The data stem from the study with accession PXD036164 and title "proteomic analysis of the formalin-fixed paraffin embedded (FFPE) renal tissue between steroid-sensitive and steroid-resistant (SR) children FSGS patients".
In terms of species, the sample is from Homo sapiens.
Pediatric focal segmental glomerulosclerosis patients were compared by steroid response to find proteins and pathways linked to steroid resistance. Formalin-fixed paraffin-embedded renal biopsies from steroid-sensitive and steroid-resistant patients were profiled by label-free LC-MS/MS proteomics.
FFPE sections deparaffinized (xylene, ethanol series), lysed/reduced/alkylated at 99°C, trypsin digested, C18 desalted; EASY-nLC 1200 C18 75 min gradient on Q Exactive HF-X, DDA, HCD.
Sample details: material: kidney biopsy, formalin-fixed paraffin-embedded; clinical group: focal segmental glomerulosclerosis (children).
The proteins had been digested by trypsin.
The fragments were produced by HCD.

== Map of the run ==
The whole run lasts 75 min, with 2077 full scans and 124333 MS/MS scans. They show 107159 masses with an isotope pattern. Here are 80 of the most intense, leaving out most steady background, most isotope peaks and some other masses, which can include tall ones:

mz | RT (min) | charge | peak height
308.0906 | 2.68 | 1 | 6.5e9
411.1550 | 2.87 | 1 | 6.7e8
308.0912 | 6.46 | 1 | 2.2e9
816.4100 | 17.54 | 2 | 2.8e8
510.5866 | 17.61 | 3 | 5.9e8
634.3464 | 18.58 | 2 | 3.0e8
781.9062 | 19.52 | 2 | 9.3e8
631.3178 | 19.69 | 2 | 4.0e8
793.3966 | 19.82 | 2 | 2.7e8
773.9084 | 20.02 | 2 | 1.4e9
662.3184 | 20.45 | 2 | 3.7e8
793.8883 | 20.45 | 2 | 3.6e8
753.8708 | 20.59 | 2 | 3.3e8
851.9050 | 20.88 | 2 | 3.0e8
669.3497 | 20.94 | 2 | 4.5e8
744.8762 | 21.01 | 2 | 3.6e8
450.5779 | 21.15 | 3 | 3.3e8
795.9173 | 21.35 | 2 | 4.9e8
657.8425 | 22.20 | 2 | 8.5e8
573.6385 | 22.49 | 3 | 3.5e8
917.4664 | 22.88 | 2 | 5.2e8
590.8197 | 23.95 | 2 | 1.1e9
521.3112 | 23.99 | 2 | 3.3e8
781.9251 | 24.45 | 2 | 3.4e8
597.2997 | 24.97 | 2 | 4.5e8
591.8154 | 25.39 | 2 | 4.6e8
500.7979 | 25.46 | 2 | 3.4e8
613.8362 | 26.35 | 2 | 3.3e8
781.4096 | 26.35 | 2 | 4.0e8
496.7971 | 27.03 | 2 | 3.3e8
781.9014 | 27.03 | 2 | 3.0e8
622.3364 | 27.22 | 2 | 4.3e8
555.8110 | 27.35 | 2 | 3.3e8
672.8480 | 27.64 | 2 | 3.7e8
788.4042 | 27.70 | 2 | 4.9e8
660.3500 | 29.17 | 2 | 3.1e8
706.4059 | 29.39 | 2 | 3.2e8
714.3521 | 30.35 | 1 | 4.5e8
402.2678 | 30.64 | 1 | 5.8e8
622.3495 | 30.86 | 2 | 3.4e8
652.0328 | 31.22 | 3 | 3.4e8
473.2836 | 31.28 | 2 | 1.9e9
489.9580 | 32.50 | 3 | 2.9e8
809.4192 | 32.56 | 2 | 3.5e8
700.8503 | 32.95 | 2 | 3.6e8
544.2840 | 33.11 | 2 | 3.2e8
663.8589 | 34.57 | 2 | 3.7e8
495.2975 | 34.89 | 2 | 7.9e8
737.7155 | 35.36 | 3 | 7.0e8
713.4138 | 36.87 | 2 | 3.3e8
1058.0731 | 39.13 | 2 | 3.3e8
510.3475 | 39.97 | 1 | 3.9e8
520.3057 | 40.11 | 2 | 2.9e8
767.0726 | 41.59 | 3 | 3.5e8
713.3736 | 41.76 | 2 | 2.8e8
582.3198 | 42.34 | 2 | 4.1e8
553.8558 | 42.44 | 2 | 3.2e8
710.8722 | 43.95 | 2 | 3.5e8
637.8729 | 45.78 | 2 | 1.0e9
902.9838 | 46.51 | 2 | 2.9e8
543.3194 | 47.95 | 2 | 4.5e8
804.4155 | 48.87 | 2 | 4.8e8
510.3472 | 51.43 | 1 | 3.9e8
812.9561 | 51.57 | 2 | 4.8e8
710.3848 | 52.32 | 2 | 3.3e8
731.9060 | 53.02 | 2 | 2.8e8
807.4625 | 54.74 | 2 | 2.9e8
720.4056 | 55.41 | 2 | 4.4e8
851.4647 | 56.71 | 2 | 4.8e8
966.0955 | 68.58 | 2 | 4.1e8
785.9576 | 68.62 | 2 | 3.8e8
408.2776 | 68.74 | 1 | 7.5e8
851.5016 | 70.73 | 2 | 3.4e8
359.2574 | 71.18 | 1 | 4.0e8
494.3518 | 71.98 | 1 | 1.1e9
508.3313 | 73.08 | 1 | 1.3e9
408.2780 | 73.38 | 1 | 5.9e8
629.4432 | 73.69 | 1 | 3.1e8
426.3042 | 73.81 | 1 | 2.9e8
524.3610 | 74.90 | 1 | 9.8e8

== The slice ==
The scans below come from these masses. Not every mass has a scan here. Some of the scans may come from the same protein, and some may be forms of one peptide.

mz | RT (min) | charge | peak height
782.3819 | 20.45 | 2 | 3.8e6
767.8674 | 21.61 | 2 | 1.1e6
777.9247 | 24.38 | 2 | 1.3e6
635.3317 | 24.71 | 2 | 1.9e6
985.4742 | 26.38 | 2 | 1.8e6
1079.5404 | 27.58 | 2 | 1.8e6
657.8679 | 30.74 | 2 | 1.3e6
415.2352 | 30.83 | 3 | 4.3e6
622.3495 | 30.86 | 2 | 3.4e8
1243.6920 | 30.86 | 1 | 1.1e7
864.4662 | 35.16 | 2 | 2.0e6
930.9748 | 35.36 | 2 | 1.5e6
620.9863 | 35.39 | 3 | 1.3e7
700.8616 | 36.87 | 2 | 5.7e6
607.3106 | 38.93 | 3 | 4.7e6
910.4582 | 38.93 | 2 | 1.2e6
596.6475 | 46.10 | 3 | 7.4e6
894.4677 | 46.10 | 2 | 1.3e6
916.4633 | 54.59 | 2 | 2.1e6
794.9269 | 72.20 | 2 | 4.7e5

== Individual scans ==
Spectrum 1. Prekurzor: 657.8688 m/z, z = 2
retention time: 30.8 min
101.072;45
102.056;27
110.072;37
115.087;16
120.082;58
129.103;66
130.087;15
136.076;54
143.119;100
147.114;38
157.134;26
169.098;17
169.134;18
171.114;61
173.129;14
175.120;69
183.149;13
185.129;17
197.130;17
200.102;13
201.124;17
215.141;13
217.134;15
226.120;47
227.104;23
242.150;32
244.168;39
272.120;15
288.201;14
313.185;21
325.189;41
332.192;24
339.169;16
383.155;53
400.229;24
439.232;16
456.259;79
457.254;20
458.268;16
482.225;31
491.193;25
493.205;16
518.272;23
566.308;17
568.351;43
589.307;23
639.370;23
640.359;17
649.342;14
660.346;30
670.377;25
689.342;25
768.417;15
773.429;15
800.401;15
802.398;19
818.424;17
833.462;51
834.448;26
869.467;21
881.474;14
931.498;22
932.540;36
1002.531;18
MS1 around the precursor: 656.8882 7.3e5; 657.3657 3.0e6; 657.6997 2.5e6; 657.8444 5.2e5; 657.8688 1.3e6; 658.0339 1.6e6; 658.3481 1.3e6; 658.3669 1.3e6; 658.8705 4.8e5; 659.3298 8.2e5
Peaks accounted for: {"y4": 332.192, "y5 +W": 518.272, "y6 +A": 589.307, "y7 +A": 660.346, "y8 +L": 773.429, "y10 +SA": 931.498, "y11 +A": 1002.531, "b2 +AL": 185.129, "b3 +Q": 313.185, "y2-NH3": 201.124, "a2": 157.134, "prec-NH3(2+)": 649.342, "imm. Q": 101.072}
First choice: ALQASALAAWGGKA
Certainty: 0.90
Source protein: Fructose-bisphosphate aldolase B (ALDOB, P05062)

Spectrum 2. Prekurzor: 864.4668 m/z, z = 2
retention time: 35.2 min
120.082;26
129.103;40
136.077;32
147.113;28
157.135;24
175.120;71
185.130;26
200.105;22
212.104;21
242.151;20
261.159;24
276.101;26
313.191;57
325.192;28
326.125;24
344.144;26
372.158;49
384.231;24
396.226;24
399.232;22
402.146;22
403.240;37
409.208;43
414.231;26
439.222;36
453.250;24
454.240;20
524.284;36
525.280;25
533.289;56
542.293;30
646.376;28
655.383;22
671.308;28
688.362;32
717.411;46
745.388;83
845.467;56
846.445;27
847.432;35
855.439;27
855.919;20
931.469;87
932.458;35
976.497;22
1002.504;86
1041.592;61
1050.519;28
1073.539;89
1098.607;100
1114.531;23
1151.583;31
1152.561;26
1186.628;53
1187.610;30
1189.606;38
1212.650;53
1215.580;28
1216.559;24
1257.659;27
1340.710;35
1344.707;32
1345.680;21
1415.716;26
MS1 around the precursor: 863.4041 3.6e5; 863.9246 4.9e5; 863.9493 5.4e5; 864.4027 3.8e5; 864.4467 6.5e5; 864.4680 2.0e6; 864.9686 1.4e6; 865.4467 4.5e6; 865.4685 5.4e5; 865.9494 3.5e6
Against scan 1, the neutral mass is about 413.20 Da heavier. Recurring here: scan 1's b2 and b3. Shifted by that mass: scan 1's y4 to 745.388 (y7 here), y5 to 931.469 (y8 here), y6 to 1002.504 (y9 here), y7 to 1073.539 (y10 here), y8 to 1186.628 (y11 here).
Peaks accounted for: {"y1 +K": 147.113, "y2 +N": 261.159, "y6": 688.362, "y7 +G": 745.388, "y8 +W": 931.469, "y9 +A": 1002.504, "y10 +A": 1073.539, "y11 +L": 1186.628, "y12 +A": 1257.659, "y13 +S": 1344.707, "y14 +A": 1415.716, "b2 +AL": 185.130, "b3 +Q": 313.191, "b4 +A": 384.231, "b6 +SA": 542.293, "b7 +L": 655.383, "y1-H2O": 129.103, "b5-H2O": 453.250, "b5-NH3": 454.240, "b6-H2O": 524.284, "a2": 157.135, "prec-H2O(2+)": 855.439}
First choice: ALQASALAAWGGK[Succinyl]AANK
Certainty: 0.90
Source protein: Fructose-bisphosphate aldolase B (ALDOB, P05062)

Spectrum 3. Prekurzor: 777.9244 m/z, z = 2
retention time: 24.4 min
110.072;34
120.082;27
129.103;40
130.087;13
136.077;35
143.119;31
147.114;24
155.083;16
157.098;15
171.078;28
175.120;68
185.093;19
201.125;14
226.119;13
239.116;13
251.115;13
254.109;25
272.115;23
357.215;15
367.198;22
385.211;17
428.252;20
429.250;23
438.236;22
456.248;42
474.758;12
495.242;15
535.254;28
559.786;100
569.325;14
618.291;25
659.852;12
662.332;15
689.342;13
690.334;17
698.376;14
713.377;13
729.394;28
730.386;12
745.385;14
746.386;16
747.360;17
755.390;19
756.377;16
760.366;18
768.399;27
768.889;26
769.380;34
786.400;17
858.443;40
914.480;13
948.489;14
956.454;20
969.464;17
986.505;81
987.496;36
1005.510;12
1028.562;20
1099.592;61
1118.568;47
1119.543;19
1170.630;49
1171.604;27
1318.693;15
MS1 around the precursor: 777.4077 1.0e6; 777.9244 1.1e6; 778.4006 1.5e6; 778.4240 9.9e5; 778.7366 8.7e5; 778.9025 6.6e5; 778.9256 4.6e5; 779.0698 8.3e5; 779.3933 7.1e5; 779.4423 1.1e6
Peaks accounted for: {"y1 +R": 175.120, "y8": 858.443, "y9 +Q": 986.505, "y10 +I": 1099.592, "y11 +A": 1170.630, "b2 +PS": 185.093, "b4 +SL": 385.211, "b5 +A": 456.248, "b4-H2O": 367.198, "b5-H2O": 438.236, "a2": 157.098, "a4": 357.215, "a5": 428.252}
First choice: PSSLAIQENANALAR
Certainty: 0.99
Source protein: Fructose-bisphosphate aldolase B (ALDOB, P05062)

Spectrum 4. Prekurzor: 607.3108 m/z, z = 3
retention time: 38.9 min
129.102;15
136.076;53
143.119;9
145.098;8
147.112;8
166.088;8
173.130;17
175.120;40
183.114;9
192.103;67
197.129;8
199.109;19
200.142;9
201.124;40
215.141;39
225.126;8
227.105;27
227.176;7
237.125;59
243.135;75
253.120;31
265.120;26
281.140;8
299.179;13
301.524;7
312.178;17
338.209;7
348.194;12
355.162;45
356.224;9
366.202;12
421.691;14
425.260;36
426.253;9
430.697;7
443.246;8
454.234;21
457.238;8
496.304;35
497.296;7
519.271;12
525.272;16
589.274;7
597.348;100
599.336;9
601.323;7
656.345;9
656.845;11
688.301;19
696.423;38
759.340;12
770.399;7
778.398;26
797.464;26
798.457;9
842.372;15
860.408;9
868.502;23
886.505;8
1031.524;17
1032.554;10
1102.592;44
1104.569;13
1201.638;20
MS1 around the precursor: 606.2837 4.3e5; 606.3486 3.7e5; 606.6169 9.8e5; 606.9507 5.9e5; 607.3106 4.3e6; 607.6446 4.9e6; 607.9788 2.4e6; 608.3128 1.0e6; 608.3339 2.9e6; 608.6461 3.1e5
Peaks accounted for: {"y1 +R": 175.120, "y2 +H": 312.178, "y3 +L": 425.260, "y4 +A": 496.304, "y5 +T": 597.348, "y5(2+)": 299.179, "y6 +V": 696.423, "y7 +T": 797.464, "y8 +A": 868.502, "y9 +M[Dioxidation]": 1031.524, "y11 +VA": 1201.638, "y11(2+)": 601.323, "y14(2+) +PEQ": 778.398, "y14(3+)": 519.271, "b2 +YT": 265.120, "y12-H2O(2+)": 656.345, "y12-NH3(2+)": 656.845, "a2": 237.125, "int. TV-CO": 173.130, "int. TV-H2O": 183.114, "int. TP": 199.109, "int. TV": 201.124, "int. PE": 227.105, "int. PEQ": 355.162, "int. PEQV": 454.234, "int. PEQVAM[Dioxidation]": 688.301, "imm. Y": 136.076}
First choice: YTPEQVAM[Dioxidation]ATVTALHR
Certainty: 0.90
Source protein: Fructose-bisphosphate aldolase B (ALDOB, P05062)

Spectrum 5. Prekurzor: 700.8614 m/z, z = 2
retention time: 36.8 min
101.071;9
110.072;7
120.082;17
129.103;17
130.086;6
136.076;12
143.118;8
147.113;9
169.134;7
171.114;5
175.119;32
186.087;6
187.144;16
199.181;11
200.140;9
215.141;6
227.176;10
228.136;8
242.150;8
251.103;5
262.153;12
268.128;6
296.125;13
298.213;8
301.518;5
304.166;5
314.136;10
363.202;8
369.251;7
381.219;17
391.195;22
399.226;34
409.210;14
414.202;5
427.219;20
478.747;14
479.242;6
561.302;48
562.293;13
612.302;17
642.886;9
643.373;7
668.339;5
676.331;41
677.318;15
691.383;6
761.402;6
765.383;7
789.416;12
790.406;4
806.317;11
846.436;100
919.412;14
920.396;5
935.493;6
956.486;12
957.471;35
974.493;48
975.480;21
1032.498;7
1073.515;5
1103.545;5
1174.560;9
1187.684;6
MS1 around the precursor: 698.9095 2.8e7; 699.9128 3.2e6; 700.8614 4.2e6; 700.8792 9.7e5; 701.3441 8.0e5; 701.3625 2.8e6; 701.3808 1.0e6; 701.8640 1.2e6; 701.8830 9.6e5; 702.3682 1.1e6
Peaks accounted for: {"y1 +R": 175.119, "y2 +E": 304.166, "y3 +S": 391.195, "y5 +GL": 561.302, "y6 +D": 676.331, "y7 +L": 789.416, "y8 +G": 846.436, "y9 +Q": 974.493, "b3 +E[Dehydrated]TT": 314.136, "b4 +I": 427.219, "b6 +QG": 612.302, "y9-H2O": 956.486, "y9-NH3": 957.471, "y9-H2O(2+)": 478.747, "y9-NH3(2+)": 479.242, "b3-H2O": 296.125, "b4-H2O": 409.210, "a4": 399.226, "int. GL-CO": 143.118, "int. GL": 171.114, "int. QG": 186.087, "int. TI-CO": 187.144, "int. TI": 215.141, "int. IQ": 242.150, "int. QGLD": 414.202, "imm. Q": 101.071}
First choice: E[Dehydrated]TTIQGLDGLSER
Certainty: 0.30
Could also be: ETT[Dehydrated]IQGLDGLSER 0.30; ET[Dehydrated]TIQGLDGLSER 0.30
These differ only in where the modification sits.
Source protein: Fructose-bisphosphate aldolase B (ALDOB, P05062)

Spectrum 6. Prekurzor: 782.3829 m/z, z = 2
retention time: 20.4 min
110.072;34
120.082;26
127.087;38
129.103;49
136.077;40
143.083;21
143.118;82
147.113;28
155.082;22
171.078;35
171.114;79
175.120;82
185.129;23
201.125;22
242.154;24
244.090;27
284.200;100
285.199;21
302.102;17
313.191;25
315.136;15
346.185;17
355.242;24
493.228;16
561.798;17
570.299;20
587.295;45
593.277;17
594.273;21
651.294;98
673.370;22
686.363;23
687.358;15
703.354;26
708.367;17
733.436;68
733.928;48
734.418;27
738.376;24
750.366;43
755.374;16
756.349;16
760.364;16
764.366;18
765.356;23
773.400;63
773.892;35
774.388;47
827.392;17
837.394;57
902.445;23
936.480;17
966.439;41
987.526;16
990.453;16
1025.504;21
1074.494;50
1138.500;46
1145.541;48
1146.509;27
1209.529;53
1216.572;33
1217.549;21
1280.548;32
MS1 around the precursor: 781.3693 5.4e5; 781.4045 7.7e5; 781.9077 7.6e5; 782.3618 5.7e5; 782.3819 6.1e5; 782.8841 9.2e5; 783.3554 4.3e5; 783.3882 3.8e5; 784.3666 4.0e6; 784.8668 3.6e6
Peaks accounted for: {"y1 +R": 175.120, "y3 +GN": 346.185, "y4 +M[Oxidation]": 493.228, "y5 +T": 594.273, "y6 +G": 651.294, "y7 +V": 750.366, "y8 +S": 837.394, "y9 +E": 966.439, "y10 +D[Carbamidomethyl]": 1138.500, "y11 +A": 1209.529, "y12 +A": 1280.548, "b2 +GI": 171.114, "b3 +L": 284.200, "b4 +A": 355.242, "y6-CH4SO": 587.295, "y7-CH4SO": 686.363, "y8-CH4SO": 773.400, "y9-CH4SO": 902.445, "y10-CH4SO": 1074.494, "y12-CH4SO": 1216.572, "a2": 143.118}
First choice: GILAAD[Carbamidomethyl]ESVGTM[Oxidation]GNR
Certainty: 0.90
Source protein: Fructose-bisphosphate aldolase B (ALDOB, P05062)

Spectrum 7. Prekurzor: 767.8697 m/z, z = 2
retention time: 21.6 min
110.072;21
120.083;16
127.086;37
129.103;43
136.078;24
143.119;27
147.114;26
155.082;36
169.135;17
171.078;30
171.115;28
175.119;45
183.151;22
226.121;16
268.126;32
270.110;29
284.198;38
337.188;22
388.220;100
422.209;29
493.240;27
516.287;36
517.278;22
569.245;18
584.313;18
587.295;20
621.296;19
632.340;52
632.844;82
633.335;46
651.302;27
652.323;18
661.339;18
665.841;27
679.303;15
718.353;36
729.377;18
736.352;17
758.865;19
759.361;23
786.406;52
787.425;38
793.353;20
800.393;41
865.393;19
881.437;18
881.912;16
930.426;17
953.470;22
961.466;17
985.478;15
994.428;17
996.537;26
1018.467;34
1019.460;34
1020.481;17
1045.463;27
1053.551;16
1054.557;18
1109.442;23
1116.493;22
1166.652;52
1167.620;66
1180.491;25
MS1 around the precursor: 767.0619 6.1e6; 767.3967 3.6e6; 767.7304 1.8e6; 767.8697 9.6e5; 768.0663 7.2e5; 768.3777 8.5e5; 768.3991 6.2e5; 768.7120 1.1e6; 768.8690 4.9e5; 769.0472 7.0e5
Peaks accounted for: {"y1 +R": 175.119, "y8": 865.393, "y9 +E": 994.428, "y11 +AD": 1180.491, "b2 +GI": 171.115, "b3 +L": 284.198, "y6-CH4SO": 587.295, "y9-CH4SO": 930.426, "y10-CH4SO": 1045.463, "y11-CH4SO": 1116.493, "a2": 143.119, "prec-H2O(2+)": 758.865, "prec-H2O(2+) 13C": 759.361}
First choice: GILAADES[Formyl]VGTM[Oxidation]GNR
Certainty: 0.40
Could also be: GILAADESVGT[Formyl]M[Oxidation]GNR 0.30
These differ only in where the modification sits.
Source protein: Fructose-bisphosphate aldolase B (ALDOB, P05062), if the peptide is right

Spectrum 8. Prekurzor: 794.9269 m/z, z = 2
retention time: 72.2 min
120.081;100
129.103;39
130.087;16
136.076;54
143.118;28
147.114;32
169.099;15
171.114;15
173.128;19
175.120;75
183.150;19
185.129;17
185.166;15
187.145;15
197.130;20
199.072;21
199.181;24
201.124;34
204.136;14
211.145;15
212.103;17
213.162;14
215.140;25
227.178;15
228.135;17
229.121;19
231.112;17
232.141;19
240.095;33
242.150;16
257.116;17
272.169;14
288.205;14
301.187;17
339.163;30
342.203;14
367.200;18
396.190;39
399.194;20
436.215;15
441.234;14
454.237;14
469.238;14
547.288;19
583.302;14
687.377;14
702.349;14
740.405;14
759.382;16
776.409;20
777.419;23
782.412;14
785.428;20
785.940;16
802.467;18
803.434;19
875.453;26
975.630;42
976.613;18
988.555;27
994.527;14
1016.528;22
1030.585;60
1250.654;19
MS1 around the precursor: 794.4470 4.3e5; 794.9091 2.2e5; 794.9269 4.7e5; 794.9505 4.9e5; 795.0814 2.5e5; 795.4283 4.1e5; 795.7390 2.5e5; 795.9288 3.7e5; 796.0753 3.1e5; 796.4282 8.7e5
Peaks accounted for: {"y1 +R": 175.120, "y2 +G": 232.141, "y5 +SLD": 547.288, "y8 +TNI": 875.453, "y9 +L": 988.555, "b4": 367.200, "b5 +S": 454.237, "imm. F": 120.081}
First choice: [Gln->pyro-Glu]-QAALSFLTNISLDGR
Certainty: 0.99
Source protein: CDK5 and ABL1 enzyme substrate 1 (CABLES1, Q8TDN4)

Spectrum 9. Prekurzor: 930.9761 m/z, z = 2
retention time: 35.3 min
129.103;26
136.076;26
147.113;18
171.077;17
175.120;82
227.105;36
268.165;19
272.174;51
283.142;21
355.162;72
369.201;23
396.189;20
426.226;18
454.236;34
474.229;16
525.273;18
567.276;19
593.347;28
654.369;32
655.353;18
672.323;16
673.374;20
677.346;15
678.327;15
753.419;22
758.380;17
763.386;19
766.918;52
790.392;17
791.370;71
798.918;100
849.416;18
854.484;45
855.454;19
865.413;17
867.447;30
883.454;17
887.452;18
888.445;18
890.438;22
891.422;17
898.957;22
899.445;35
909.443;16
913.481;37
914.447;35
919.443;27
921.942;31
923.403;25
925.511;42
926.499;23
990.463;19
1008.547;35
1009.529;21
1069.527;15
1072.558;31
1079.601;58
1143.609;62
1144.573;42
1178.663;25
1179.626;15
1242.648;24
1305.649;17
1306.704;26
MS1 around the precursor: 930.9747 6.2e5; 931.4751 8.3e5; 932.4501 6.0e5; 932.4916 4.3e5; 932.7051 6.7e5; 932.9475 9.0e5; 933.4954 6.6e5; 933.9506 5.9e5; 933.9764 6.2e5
Relative to scan 4, the neutral mass is about 41.03 Da heavier. The peaks in common include that scan's y1. Moved by the same mass, divided by the ion's charge: scan 4's y9 to 1072.558, y11 to 1242.648, y14(2+) to 798.918.
Peaks accounted for: {"y1 +R": 175.120, "y2 +H[Carbamidomethyl]": 369.201, "y5 +TAL": 654.369, "y7 +TV": 854.484, "y8 +A": 925.511, "y9 +M[Oxidation]": 1072.558, "y10 +A": 1143.609, "y11 +V": 1242.648, "y14(2+) +PEQ": 798.918, "y10-CH4SO": 1079.601, "y11-CH4SO": 1178.663, "y12-NH3(2+)": 677.346, "y14-CH4SO(2+)": 766.918, "y14-NH3(2+)": 790.392, "int. PEQ": 355.162, "imm. Y": 136.076}
First choice: YTPEQVAM[Oxidation]ATVTALH[Carbamidomethyl]R
Certainty: 0.90
Source protein: Fructose-bisphosphate aldolase B (ALDOB, P05062)

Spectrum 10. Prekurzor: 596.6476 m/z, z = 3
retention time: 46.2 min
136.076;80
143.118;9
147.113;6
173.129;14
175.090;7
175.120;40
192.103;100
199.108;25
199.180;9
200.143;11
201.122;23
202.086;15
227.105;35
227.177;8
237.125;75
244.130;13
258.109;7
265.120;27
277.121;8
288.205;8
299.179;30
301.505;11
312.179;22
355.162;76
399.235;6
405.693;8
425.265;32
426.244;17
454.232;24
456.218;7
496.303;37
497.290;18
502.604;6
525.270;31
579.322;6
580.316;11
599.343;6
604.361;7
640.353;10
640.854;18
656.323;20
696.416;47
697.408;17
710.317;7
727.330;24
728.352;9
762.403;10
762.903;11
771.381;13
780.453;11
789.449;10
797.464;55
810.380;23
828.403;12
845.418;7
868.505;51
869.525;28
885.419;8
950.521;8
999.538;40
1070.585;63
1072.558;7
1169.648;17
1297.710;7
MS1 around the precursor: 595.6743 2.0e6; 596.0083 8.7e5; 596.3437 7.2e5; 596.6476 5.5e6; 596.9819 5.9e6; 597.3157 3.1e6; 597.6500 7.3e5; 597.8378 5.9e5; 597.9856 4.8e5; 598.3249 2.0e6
Against scan 4, this peptide measures about 31.99 Da lighter. Shared peaks include that scan's y1, y2, y3, y4, y5(2+), y6, y7 and y8. Shifted by that mass, divided by the ion's charge: scan 4's y9 to 999.538, y11 to 1169.648, y14(2+) to 762.403.
Peaks accounted for: {"y1 +R": 175.120, "y2 +H": 312.179, "y3 +L": 425.265, "y4 +A": 496.303, "y5(2+) +T": 299.179, "y6 +V": 696.416, "y7 +T": 797.464, "y7(2+)": 399.235, "y8 +A": 868.505, "y9 +M": 999.538, "y10 +A": 1070.585, "y11 +V": 1169.648, "y12 +Q": 1297.710, "y14(2+) +PE": 762.403, "b2 +YT": 265.120, "y5-NH3": 580.316, "y8-NH3(2+)": 426.244, "y12-H2O(2+)": 640.353, "y12-NH3(2+)": 640.854, "b7-H2O": 771.381, "a2": 237.125, "int. TV-CO": 173.129, "int. TP": 199.108, "int. TV": 201.122, "int. PE": 227.105, "int. EQ": 258.109, "int. PEQ": 355.162, "int. PEQV": 454.232, "int. PEQVA": 525.270, "imm. Y": 136.076, "y14(2+) 13C": 762.903}
First choice: YTPEQVAMATVTALHR
Certainty: 0.99
Source protein: Fructose-bisphosphate aldolase B (ALDOB, P05062)

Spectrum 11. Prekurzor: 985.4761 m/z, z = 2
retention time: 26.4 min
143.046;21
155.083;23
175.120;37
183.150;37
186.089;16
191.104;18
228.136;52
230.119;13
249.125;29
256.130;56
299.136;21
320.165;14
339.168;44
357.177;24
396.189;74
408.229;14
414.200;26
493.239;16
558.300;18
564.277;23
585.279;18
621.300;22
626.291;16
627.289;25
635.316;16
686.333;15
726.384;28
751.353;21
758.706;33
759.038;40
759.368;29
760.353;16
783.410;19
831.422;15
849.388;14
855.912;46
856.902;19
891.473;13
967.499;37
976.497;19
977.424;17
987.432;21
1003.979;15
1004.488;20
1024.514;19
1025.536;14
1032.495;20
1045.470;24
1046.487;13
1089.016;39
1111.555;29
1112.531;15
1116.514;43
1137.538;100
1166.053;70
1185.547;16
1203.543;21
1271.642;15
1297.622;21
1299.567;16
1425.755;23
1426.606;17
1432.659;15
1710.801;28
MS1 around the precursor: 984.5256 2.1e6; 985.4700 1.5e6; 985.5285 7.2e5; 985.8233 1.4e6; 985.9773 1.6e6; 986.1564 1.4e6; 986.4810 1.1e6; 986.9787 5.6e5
Peaks accounted for: {"y2 +TA": 191.104, "b2 +GQ": 186.089, "b5 +YVH": 585.279, "b6 +T": 686.333, "b11": 1045.470, "b12 +A": 1116.514, "b13 +S": 1203.543, "b15 +TQ": 1432.659, "b16(2+) +S": 760.353, "y3-H2O": 320.165, "b13-H2O": 1185.547, "b16-H2O(2+)": 751.353}
First choice: GQYVHTGSSGAASTQSLFTA
Certainty: 0.90
Source protein: Fructose-bisphosphate aldolase B (ALDOB, P05062)

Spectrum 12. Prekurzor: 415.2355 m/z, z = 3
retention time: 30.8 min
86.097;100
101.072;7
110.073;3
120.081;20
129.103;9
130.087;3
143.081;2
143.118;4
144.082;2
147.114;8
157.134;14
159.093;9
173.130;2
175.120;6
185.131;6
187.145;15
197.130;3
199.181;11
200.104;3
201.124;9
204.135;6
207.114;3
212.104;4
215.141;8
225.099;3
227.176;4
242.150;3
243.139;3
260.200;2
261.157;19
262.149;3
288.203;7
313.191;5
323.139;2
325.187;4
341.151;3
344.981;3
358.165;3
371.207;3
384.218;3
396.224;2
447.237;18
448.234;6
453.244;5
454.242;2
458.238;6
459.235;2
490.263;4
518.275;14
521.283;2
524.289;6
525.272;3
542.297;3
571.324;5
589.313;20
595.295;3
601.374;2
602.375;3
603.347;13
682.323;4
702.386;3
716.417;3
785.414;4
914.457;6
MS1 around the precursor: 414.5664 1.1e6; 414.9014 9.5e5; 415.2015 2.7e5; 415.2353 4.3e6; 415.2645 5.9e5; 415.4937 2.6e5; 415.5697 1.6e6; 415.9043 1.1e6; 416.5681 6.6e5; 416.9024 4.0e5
Against scan 1, this peptide measures about 71.04 Da lighter. The peaks in common include scan 1's b2 and b3. Shifted by that mass: that scan's y4 to 261.157 (y3 here), y5 to 447.237 (y4 here), y6 to 518.275 (y5 here), y7 to 589.313 (y6 here).
Peaks accounted for: {"y1 +K": 147.114, "y2 +G": 204.135, "y3 +G": 261.157, "y4 +W": 447.237, "y5 +A": 518.275, "y6 +A": 589.313, "b2 +AL": 185.131, "b3 +Q": 313.191, "b6 +ASA": 542.297, "y1-H2O": 129.103, "y1-NH3": 130.087, "y11-H2O(2+)": 521.283, "b5-H2O": 453.244, "b6-H2O": 524.289, "b6-NH3": 525.272, "a2": 157.134, "int. AA": 143.081, "int. QA": 200.104, "int. LQ": 242.150, "imm. L/I": 86.097, "imm. Q": 101.072, "imm. W": 159.093}
First choice: ALQASALAAWGGK
Certainty: 0.99
Source protein: Fructose-bisphosphate aldolase B (ALDOB, P05062)
Looks chimeric with: ITLEDVISHSK, charge 3, m/z 414.57; its peaks: b2 215.141, y3 371.207, y4 458.238, y5 571.324, y8 914.457

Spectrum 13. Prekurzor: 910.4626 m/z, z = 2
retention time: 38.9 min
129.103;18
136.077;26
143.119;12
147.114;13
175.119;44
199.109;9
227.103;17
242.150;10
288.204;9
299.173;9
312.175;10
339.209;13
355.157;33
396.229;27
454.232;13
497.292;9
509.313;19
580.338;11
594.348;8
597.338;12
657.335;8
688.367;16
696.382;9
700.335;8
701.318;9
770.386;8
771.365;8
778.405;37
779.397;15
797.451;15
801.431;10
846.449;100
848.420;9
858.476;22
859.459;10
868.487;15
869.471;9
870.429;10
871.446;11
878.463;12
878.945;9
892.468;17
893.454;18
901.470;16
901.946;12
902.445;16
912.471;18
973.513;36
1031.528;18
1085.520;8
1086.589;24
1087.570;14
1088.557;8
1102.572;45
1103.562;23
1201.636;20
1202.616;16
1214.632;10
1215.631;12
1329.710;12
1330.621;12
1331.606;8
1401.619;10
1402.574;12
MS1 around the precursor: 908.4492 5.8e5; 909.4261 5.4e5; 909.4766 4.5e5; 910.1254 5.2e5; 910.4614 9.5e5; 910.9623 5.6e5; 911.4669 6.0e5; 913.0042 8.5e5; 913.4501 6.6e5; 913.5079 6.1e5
Same neutral mass as scan 4, in a different charge state and at about the same time. Shared peaks include scan 4's y1, y2, y5, y7, y8, y9, y11 and y14(2+).
Peaks accounted for: {"y1 +R": 175.119, "y2 +H": 312.175, "y5 +TAL": 597.338, "y7 +TV": 797.451, "y8 +A": 868.487, "y9 +M[Dioxidation]": 1031.528, "y10 +A": 1102.572, "y11 +V": 1201.636, "y12 +Q": 1329.710, "y14(2+) +PE": 778.405, "y10-NH3": 1085.520, "b6-H2O": 700.335, "b6-NH3": 701.318, "b7-H2O": 771.365, "prec-NH3(2+)": 901.946, "int. QVA": 299.173, "int. PEQV": 454.232, "imm. Y": 136.077, "prec-NH3(2+) 13C": 902.445}
First choice: YTPEQVAM[Dioxidation]ATVTALHR
Certainty: 0.90
Source protein: Fructose-bisphosphate aldolase B (ALDOB, P05062)

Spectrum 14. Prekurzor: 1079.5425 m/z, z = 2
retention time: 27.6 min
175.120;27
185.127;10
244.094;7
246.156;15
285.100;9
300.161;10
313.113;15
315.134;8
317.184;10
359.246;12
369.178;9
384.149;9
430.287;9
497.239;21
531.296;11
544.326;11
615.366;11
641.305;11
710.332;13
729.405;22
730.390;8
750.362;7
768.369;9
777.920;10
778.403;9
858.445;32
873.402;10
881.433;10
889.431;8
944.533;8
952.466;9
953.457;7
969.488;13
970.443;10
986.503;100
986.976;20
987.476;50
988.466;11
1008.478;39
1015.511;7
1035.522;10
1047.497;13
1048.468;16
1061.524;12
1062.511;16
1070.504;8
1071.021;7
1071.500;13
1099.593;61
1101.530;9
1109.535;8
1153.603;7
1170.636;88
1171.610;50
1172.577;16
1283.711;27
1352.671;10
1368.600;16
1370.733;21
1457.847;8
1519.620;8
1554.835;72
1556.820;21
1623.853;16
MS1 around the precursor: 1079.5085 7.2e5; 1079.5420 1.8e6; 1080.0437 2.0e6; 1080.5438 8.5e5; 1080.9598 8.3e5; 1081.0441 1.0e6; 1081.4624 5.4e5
Peaks accounted for: no assignments
First choice: no peptide assigned

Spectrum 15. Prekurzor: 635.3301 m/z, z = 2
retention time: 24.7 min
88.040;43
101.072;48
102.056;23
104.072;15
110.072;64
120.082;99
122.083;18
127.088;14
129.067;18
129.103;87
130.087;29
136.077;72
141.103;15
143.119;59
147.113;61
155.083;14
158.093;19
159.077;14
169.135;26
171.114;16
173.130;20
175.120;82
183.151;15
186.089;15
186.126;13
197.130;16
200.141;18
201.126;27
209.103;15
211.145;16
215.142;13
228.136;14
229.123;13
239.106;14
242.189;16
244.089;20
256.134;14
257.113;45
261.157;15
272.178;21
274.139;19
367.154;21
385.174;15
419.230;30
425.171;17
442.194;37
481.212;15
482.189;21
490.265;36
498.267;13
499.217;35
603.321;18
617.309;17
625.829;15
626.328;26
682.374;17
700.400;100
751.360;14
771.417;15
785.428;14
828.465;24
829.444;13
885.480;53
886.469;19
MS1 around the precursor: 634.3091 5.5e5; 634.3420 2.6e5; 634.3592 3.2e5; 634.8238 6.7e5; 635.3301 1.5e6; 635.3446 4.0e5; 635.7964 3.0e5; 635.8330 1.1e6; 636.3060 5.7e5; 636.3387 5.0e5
Peaks accounted for: {"y1 +K": 147.113, "y2 +N": 261.157, "y4 +GT": 419.230, "y5 +A": 490.265, "y7 +PL": 700.400, "y9 +GA": 828.465, "y10 +G": 885.480, "b2 +[Formyl]-LD": 257.113, "b3 +Q": 385.174, "b4 +G": 442.194, "b5 +G": 499.217, "y1-H2O": 129.103, "y1-NH3": 130.087, "y11-H2O(2+)": 498.267, "b2-H2O": 239.106, "b4-NH3": 425.171, "b5-H2O": 481.212, "b5-NH3": 482.189, "prec-H2O(2+)": 626.328, "int. GGA": 186.089, "imm. D": 88.040, "imm. Q": 101.072}
First choice: [Formyl]-LDQGGAPLAGTNK
Certainty: 0.90
Source protein: Fructose-bisphosphate aldolase B (ALDOB, P05062)

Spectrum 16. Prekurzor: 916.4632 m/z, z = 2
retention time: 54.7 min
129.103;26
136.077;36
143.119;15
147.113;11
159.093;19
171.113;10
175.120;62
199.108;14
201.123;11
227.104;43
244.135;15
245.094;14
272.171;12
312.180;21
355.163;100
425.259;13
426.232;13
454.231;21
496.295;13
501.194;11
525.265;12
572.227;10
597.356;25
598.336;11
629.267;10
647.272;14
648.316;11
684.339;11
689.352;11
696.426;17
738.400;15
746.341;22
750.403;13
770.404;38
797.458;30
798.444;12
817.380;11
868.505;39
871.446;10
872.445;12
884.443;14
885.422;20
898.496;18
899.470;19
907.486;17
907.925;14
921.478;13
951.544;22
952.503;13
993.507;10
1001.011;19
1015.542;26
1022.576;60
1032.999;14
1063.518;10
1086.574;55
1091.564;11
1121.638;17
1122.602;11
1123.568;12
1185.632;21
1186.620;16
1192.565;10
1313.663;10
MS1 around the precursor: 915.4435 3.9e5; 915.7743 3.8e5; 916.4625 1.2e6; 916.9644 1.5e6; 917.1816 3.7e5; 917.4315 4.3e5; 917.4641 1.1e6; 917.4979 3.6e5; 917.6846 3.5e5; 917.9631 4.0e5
Relative to scan 10, the neutral mass is about 43.99 Da heavier. Recurring here: scan 10's y1, y2, y3, y4, y6, y7 and y8.
Peaks accounted for: {"y1 +R": 175.120, "y2 +H": 312.180, "y3 +L": 425.259, "y4 +A": 496.295, "y5 +T": 597.356, "y6 +V": 696.426, "y7 +T": 797.458, "y8 +A": 868.505, "y9 +M[Oxidation]": 1015.542, "y10 +A": 1086.574, "y11 +V": 1185.632, "y14(2+) +PEQ": 770.404, "b5": 647.272, "b6 +V": 746.341, "b7 +A": 817.380, "y9-CH4SO": 951.544, "y10-CH4SO": 1022.576, "b4-H2O": 501.194, "b5-H2O": 629.267, "int. PEQ": 355.163, "int. PEQV": 454.231, "imm. Y": 136.077}
First choice: [Formyl]-YTPEQVAM[Oxidation]ATVTALHR
Certainty: 0.85
Source protein: Fructose-bisphosphate aldolase B (ALDOB, P05062)

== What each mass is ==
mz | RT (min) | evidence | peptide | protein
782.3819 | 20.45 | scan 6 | GILAAD[Carbamidomethyl]ESVGTM[Oxidation]GNR | ALDOB
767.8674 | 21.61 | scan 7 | GILAADES[Formyl]VGTM[Oxidation]GNR (only a guess) | ALDOB, if the peptide is right
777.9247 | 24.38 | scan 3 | PSSLAIQENANALAR | ALDOB
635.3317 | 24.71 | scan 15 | [Formyl]-LDQGGAPLAGTNK | ALDOB
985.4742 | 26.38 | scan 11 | GQYVHTGSSGAASTQSLFTA | ALDOB
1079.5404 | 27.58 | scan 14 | unknown | -
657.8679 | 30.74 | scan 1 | ALQASALAAWGGKA | ALDOB
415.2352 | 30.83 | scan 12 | ALQASALAAWGGK | ALDOB
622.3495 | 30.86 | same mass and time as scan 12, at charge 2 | ALQASALAAWGGK | ALDOB
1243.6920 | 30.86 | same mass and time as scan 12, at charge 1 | ALQASALAAWGGK | ALDOB
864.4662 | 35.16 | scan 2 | ALQASALAAWGGK[Succinyl]AANK | ALDOB
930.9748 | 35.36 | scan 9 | YTPEQVAM[Oxidation]ATVTALH[Carbamidomethyl]R | ALDOB
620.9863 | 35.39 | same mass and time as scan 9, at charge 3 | YTPEQVAM[Oxidation]ATVTALH[Carbamidomethyl]R | ALDOB
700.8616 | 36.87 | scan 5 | E[Dehydrated]TTIQGLDGLSER (site uncertain) | ALDOB
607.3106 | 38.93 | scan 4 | YTPEQVAM[Dioxidation]ATVTALHR | ALDOB
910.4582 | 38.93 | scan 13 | YTPEQVAM[Dioxidation]ATVTALHR | ALDOB
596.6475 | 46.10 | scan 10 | YTPEQVAMATVTALHR | ALDOB
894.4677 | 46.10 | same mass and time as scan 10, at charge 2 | YTPEQVAMATVTALHR | ALDOB
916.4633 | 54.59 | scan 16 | [Formyl]-YTPEQVAM[Oxidation]ATVTALHR | ALDOB
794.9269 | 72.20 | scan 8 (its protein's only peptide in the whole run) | [Gln->pyro-Glu]-QAALSFLTNISLDGR | CABLES1 (rests on one peptide)

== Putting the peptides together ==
- Scans 1, 2, 3, 4, 5, 6, 9, 10, 11, 12, 13, 15 and 16: 9 peptides of Fructose-bisphosphate aldolase B (ALDOB, P05062). These scans cover residues 29-43, 109-134, 159-173, 244-259, 305-321 and 341-360 of its 364 residues. Scan 7 may belong here too.